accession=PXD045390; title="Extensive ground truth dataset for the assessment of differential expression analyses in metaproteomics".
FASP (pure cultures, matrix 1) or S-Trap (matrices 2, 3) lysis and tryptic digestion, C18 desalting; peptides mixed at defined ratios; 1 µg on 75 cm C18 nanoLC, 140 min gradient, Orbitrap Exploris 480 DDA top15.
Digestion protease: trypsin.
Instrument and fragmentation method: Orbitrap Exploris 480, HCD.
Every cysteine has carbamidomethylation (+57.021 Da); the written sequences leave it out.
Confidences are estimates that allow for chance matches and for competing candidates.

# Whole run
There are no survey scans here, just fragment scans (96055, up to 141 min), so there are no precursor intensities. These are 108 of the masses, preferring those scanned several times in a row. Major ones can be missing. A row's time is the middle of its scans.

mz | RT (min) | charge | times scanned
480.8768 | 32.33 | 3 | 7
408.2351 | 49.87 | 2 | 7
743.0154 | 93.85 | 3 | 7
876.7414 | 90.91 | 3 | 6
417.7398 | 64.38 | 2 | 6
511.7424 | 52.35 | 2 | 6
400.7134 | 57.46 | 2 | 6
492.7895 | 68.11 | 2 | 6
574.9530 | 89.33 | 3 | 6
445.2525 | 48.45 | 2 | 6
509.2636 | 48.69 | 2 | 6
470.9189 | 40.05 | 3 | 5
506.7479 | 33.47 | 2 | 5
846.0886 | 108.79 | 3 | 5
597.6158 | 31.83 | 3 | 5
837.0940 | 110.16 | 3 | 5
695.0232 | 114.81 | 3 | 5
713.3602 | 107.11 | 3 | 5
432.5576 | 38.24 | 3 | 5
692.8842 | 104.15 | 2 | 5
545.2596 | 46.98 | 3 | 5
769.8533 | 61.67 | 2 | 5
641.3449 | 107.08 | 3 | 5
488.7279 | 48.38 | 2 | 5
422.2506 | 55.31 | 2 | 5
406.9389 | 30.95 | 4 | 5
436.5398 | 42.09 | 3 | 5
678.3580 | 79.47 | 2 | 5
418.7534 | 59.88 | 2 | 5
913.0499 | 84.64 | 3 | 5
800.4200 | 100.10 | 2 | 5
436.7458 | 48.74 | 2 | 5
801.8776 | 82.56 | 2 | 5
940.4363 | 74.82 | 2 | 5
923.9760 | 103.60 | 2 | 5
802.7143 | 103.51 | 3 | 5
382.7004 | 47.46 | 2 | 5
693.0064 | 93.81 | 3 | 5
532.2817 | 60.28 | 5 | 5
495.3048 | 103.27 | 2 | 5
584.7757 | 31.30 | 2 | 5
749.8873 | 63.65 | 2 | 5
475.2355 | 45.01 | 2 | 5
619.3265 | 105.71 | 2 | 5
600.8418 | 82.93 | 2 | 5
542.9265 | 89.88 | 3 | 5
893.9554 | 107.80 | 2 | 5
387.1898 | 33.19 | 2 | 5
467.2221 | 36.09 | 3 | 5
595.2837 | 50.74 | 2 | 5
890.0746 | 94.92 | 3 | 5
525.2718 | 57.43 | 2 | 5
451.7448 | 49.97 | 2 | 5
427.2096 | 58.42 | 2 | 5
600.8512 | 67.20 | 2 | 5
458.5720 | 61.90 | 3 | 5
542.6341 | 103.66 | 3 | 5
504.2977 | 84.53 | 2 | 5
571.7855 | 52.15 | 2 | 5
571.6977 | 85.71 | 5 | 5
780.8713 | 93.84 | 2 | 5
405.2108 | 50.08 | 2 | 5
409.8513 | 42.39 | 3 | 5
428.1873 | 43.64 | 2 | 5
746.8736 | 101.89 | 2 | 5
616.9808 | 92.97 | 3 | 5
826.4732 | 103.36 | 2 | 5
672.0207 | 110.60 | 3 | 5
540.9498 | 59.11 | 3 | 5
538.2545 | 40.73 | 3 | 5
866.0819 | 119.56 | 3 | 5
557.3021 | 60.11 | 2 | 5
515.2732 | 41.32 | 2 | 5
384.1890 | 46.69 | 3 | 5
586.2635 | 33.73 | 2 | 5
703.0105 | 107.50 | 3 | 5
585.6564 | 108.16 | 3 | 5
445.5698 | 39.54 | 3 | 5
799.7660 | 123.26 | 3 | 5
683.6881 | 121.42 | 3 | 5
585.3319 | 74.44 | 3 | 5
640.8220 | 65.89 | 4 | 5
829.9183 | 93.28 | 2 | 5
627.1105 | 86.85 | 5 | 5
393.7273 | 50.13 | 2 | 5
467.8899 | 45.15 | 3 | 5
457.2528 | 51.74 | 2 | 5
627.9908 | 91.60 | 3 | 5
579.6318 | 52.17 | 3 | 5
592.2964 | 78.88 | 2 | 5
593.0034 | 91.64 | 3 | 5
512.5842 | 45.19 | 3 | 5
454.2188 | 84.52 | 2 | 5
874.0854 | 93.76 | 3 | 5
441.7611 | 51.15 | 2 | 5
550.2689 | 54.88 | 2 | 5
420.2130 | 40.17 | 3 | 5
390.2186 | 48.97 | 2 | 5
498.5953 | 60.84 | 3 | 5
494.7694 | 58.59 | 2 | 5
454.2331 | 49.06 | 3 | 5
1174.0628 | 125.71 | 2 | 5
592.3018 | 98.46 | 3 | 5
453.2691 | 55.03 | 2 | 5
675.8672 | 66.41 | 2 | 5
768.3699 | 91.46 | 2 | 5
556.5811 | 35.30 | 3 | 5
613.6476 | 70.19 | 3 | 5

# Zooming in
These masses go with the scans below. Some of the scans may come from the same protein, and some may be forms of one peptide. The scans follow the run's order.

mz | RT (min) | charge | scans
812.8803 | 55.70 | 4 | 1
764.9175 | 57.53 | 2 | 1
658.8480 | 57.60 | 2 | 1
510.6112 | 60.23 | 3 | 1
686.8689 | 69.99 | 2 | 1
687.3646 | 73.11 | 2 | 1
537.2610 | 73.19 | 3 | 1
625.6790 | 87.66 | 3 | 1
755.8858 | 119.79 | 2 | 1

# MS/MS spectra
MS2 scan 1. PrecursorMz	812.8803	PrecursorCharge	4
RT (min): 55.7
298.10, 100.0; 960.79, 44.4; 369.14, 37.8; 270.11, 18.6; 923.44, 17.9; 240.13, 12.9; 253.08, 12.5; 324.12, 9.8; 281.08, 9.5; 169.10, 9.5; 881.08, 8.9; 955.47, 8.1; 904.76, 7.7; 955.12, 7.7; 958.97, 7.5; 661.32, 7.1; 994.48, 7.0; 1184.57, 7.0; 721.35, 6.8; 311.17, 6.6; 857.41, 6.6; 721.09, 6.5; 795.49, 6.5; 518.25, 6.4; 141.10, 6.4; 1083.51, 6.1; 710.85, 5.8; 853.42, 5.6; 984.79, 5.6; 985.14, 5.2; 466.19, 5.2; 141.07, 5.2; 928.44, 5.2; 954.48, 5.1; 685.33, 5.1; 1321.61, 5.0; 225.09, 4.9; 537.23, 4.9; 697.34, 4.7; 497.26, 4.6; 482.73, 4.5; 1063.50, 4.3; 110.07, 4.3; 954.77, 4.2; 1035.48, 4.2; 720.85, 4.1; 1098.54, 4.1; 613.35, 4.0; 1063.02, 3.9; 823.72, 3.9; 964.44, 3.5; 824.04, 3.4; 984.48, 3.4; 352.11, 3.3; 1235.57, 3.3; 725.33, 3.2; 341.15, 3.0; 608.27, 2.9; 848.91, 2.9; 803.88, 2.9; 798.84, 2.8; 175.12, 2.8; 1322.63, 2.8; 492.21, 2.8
Interpreted peaks: none
Assignment: no reliable match

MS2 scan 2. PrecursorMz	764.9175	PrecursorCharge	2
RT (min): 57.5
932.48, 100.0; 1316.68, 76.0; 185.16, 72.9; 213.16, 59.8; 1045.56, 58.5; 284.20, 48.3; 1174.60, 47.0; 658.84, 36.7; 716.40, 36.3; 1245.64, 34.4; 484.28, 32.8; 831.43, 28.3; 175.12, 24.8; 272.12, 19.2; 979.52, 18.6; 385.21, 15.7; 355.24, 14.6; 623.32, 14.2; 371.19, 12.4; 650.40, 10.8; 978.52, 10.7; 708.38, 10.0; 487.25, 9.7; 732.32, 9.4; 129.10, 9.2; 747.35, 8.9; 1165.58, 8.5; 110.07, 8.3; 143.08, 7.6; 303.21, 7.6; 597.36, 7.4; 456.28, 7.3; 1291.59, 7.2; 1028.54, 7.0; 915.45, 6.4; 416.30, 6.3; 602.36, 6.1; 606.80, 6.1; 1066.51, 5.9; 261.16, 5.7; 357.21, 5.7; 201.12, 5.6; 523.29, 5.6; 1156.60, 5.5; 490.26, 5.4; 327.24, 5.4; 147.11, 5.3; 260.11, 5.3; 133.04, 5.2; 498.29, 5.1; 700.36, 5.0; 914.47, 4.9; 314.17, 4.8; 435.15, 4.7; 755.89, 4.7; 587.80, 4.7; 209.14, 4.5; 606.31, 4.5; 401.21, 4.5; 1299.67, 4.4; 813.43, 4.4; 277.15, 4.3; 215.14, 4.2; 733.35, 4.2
Interpreted peaks:
175.12  y1 +R
303.21  y2 +K
416.30  y3 +I
602.36  y5 +GE
716.40  y6 +N
831.43  y7 +D
932.48  y8 +T
1045.56  y9 +I
523.29  y9++
1174.60  y10 +E
587.80  y10++
1245.64  y11 +A
623.32  y11++
1316.68  y12 +A
658.84  y12++
708.38  y13++ +V
213.16  b2 +IV
284.20  b3 +A
355.24  b4 +A
484.28  b5 +E
597.36  b6 +I
813.43  b8 +TD
914.47  y8-H2O
915.45  y8-NH3
1028.54  y9-NH3
1156.60  y10-H2O
185.16  a2
327.24  a4
456.28  a5
143.08  int. AA
215.14  int. IT
272.12  int. AAE
314.17  int. AEI
371.19  int. VAAE
385.21  int. AAEI
Assignment: IVAAEITDNGEIKR
Certainty: confident, 99%

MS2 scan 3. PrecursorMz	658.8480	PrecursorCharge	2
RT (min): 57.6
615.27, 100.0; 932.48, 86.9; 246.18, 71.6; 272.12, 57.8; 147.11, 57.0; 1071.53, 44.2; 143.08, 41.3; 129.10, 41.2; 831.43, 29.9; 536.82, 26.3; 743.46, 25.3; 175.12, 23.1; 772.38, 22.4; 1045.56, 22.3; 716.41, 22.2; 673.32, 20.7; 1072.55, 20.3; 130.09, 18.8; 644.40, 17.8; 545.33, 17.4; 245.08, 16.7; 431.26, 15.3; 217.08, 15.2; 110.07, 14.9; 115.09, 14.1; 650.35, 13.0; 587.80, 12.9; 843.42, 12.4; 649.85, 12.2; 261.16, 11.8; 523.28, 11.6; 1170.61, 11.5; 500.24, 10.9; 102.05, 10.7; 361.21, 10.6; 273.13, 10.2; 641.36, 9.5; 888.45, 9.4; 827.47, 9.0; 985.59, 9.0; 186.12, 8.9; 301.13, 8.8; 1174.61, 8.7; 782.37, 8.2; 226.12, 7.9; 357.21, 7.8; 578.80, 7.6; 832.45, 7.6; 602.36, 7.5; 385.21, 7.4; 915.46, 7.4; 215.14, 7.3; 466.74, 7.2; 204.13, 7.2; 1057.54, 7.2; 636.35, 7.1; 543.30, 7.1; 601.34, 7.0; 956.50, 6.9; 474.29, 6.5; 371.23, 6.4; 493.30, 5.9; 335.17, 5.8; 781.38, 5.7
Against scan 2, the neutral mass is about 212.14 Da lighter. Recurring here: that scan's y5, y6, y7, y8, y9, y9++, y10 and y10++.
Interpreted peaks:
175.12  y1 +R
602.36  y5
716.41  y6 +N
831.43  y7 +D
932.48  y8 +T
466.74  y8++
1045.56  y9 +I
523.28  y9++
1174.61  y10 +E
587.80  y10++
143.08  b2 +AA
272.12  b3 +E
385.21  b4 +I
915.46  y8-NH3
578.80  y10-H2O++
115.09  a2
357.21  a4
371.23  int. EIK
102.05  imm E
Assignment: AAEITDNGEIKR
Certainty: confident, 99%

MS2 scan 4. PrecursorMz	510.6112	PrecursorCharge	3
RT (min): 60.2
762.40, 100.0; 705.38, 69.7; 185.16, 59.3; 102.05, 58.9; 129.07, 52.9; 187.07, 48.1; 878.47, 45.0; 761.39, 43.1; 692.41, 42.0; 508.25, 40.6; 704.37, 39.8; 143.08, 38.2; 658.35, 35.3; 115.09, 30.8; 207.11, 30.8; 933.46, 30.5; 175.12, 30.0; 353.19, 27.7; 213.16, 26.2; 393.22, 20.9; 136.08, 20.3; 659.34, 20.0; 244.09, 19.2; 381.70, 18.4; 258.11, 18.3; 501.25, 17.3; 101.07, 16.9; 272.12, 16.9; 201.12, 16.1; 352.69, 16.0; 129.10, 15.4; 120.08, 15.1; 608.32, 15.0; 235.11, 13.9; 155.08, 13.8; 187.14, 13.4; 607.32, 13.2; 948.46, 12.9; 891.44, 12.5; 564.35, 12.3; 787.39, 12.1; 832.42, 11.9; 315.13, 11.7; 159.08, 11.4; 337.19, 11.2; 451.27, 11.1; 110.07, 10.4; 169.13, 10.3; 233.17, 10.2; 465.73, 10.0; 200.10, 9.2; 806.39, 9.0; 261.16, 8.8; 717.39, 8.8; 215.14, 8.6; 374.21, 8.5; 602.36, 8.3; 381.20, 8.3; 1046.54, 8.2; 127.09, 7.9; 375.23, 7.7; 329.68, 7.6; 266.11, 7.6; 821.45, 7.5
Against scan 2, the neutral mass is about 0.99 Da heavier. The peaks in common include scan 2's b2, y1 and y5. Shifted by that mass, divided by the ion's charge: that scan's y6 to 717.39, y7 to 832.42, y8 to 933.46, y9 to 1046.54, y12++ to 659.34.
Interpreted peaks:
175.12  y1 +R
602.36  y5
717.39  y6 +N(+0.98)
832.42  y7 +D
933.46  y8 +T
1046.54  y9 +I
659.34  y12++ +AAE
213.16  b2 +IV
185.16  a2
102.05  imm E
Assignment: IVAAEITDN(+0.98)GEIKR
Certainty: fairly confident, 90%

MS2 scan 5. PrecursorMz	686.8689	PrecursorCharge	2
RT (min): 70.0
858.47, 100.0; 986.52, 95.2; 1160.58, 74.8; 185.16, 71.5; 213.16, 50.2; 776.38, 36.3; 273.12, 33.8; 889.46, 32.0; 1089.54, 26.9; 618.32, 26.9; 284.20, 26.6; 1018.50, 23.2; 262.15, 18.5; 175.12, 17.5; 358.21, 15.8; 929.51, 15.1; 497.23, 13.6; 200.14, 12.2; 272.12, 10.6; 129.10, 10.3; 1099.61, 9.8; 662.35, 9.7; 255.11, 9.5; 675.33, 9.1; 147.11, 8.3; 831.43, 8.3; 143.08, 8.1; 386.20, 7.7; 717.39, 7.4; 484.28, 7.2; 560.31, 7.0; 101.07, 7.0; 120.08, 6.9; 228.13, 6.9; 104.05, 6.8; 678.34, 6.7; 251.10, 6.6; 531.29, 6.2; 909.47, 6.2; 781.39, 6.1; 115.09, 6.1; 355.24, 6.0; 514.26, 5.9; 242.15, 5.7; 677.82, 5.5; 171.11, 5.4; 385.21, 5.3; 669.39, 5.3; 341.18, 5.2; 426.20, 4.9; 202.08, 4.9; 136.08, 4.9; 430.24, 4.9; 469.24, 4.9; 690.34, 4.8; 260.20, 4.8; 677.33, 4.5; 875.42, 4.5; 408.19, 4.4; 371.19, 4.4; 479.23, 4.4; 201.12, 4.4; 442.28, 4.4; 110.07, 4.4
Relative to scan 2, this peptide measures about 156.10 Da lighter. Recurring here: scan 2's b2, b3, b4 and b5. Moved by the same mass: scan 2's y2 to 147.11 (y1 here), y3 to 260.20 (y2 here), y6 to 560.31 (y5 here), y7 to 675.33 (y6 here), y8 to 776.38 (y7 here).
Interpreted peaks:
147.11  y1 +K
260.20  y2 +I
560.31  y5 +NGE
675.33  y6 +D
776.38  y7 +T
889.46  y8 +I
1018.50  y9 +E
1089.54  y10 +A
1160.58  y11 +A
213.16  b2 +IV
284.20  b3 +A
355.24  b4 +A
484.28  b5 +E
129.10  y1-H2O
909.47  b9-H2O
185.16  a2
242.15  int. VAA
272.12  int. AAE
371.19  int. VAAE
385.21  int. AAEI
Assignment: IVAAEITDNGEIK
Certainty: confident, 99%
Another precursor seems to contribute: ASNIGAPVTLADSR, 2+, precursor 686.36. Ions: y1 175.12, y2 262.15, b3 273.12, b4 386.20, b6 514.26, y6 662.35, y8 858.47, y9 929.51, y10 986.52, y11 1099.61

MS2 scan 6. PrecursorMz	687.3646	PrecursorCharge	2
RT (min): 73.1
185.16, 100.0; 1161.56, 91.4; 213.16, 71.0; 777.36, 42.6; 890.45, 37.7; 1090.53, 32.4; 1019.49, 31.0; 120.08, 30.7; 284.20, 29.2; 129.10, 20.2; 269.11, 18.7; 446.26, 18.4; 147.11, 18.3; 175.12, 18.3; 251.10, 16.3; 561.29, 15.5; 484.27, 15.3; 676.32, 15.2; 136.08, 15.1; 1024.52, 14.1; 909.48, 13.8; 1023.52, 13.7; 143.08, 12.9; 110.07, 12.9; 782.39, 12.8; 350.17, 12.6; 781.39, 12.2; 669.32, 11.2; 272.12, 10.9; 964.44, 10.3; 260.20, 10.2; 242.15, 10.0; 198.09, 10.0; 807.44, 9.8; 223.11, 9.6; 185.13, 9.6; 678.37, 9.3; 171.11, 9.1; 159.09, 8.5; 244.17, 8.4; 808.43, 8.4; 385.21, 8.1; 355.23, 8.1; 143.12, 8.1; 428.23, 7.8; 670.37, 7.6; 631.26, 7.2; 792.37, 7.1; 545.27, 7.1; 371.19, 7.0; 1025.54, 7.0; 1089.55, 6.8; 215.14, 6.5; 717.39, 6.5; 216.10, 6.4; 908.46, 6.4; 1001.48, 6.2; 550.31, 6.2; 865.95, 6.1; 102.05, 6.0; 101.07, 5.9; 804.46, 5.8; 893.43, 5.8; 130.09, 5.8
Compared with scan 5, the neutral mass is about 0.99 Da heavier. Recurring here: scan 5's b2, b3, b4, b5, y1 and y2. Shifted by that mass: scan 5's y5 to 561.29, y6 to 676.32, y7 to 777.36, y8 to 890.45, y9 to 1019.49.
Interpreted peaks:
147.11  y1 +K
260.20  y2 +I
446.26  y4 +GE
561.29  y5 +N(+0.98)
676.32  y6 +D
777.36  y7 +T
890.45  y8 +I
1019.49  y9 +E
1090.53  y10 +A
1161.56  y11 +A
213.16  b2 +IV
284.20  b3 +A
355.23  b4 +A
484.27  b5 +E
129.10  y1-H2O
130.09  y1-NH3
1001.48  y9-H2O
185.16  a2
143.08  int. AA
143.12  int. VA-CO
171.11  int. VA
215.14  int. IT
242.15  int. VAA
272.12  int. AAE
371.19  int. VAAE
385.21  int. AAEI
102.05  imm E
Assignment: IVAAEITDN(+0.98)GEIK
Certainty: confident, 99%

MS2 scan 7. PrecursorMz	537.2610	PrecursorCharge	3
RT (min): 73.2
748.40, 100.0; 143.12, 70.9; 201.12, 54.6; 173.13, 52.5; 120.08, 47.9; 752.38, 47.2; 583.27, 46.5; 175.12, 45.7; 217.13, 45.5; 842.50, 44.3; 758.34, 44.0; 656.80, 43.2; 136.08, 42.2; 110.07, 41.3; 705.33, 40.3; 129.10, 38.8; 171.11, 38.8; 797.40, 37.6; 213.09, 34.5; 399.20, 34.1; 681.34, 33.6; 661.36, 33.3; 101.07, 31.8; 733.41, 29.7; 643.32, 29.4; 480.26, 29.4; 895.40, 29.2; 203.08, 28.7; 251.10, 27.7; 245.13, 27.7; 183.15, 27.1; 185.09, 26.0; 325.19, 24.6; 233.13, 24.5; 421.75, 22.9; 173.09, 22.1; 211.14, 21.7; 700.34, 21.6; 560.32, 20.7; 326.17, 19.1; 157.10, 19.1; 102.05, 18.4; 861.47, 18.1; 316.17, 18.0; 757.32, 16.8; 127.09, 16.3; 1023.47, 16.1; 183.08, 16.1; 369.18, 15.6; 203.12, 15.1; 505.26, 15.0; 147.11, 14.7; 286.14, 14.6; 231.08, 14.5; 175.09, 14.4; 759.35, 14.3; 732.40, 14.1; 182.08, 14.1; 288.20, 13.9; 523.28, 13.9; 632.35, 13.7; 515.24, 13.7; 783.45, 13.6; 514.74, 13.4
Interpreted peaks:
175.12  y1 +R
480.26  y4 +SAF
643.32  y5 +Y
758.34  y6 +D
895.40  y7 +H
1023.47  y8 +Q
583.27  y10++ +AA
656.80  y11++ +F
705.33  y12++ +P
201.12  b2 +LS
173.13  a2
316.17  int. PFA
101.07  imm Q
110.07  imm H
120.08  imm F
136.08  imm Y
Assignment: LSPFAAQHDYSAFR
Certainty: confident, 99%

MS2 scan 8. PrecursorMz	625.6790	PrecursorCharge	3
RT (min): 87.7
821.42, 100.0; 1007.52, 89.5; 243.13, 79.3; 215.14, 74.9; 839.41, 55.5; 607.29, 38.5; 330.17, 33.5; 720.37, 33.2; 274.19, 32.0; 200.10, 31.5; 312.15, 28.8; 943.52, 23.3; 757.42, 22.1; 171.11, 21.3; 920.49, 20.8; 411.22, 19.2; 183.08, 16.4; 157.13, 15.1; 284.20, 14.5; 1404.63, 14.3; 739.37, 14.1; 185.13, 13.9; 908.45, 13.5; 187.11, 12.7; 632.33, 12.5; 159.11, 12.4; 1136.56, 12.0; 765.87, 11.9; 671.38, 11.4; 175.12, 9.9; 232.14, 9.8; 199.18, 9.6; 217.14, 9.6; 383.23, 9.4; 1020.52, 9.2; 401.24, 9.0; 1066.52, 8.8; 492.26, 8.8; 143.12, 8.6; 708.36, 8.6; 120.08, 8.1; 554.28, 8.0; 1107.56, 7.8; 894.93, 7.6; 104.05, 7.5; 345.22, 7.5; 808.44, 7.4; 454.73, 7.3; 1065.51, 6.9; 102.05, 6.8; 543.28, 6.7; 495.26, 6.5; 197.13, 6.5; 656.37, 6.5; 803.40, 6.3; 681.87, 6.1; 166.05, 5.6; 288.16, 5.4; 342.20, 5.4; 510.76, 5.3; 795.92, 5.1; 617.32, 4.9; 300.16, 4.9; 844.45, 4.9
Interpreted peaks:
175.12  y1 +R
671.38  y6
808.44  y7 +H
1020.52  y9 +PD
510.76  y9++
1107.56  y10 +S
554.28  y10++
632.33  y12++ +GV
681.87  y13++ +V
739.37  y14++ +D
795.92  y15++ +I
171.11  b2 +VA
284.20  b3 +L
143.12  a2
Assignment: VALIDVGVSPDHPNLATR picked at isotope +1
Certainty: fairly confident, 90%

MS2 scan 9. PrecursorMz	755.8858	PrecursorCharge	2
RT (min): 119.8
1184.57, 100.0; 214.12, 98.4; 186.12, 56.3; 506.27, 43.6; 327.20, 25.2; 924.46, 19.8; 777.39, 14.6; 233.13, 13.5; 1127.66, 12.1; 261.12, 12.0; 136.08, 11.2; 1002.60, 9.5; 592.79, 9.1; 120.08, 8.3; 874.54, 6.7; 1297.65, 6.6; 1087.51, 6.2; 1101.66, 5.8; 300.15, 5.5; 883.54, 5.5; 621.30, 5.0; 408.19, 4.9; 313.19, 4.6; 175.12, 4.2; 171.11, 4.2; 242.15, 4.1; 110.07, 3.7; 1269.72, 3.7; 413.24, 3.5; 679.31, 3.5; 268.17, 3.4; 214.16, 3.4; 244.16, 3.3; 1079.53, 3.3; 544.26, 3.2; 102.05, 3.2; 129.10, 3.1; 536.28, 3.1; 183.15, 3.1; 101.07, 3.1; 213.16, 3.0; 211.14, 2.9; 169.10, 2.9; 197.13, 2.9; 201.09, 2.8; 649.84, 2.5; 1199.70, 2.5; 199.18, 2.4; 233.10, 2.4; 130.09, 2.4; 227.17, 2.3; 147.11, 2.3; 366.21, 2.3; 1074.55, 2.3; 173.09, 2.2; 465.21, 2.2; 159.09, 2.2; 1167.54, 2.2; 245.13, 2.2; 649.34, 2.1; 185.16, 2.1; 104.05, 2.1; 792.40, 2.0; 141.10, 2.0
Interpreted peaks:
175.12  y1 +R
506.27  y4 +PFS
621.30  y5 +D
777.39  y7 +GV
924.46  y8 +F
1087.51  y9 +Y
1184.57  y10 +P
592.79  y10++
1297.65  y11 +I
649.34  y11++
214.12  b2 +NV
327.20  b3 +I
245.13  y2-NH3
1167.54  y10-NH3
186.12  a2
183.15  int. IP-CO
185.16  int. VI-CO
211.14  int. IP
213.16  int. VI
233.13  int. PY-CO
261.12  int. PY
465.21  int. PYFG
679.31  int. PYFGVD
120.08  imm F
136.08  imm Y
649.84  y11++ 13C
Assignment: NVIPYFGVDPFSR
Certainty: confident, 99%

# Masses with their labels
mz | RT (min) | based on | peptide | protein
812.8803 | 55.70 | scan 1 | not assigned | -
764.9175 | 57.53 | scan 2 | IVAAEITDNGEIKR | leuA
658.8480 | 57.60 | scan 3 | AAEITDNGEIKR | leuA
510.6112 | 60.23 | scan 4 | IVAAEITDN(+0.98)GEIKR | leuA
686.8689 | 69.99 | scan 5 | IVAAEITDNGEIK | leuA
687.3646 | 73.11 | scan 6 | IVAAEITDN(+0.98)GEIK | leuA
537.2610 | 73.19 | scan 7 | LSPFAAQHDYSAFR | Peptidase (Q1M3I9)
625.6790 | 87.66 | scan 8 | VALIDVGVSPDHPNLATR picked at isotope +1 | Peptidase (Q1M3I9)
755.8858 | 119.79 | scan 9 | NVIPYFGVDPFSR | Peptidase (Q1M3I9)

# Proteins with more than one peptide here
- Scans 2, 3, 4, 5 and 6: 3 peptides of 2-isopropylmalate synthase (leuA, Q1MDH6, Rhizobium johnstonii). These scans cover residues 460-473 of its 560 residues.
- Scans 7, 8 and 9: 3 peptides of Peptidase (pRL120625, Q1M3I9, Rhizobium johnstonii). These scans cover residues 73-90, 218-230 and 409-422 of its 564 residues.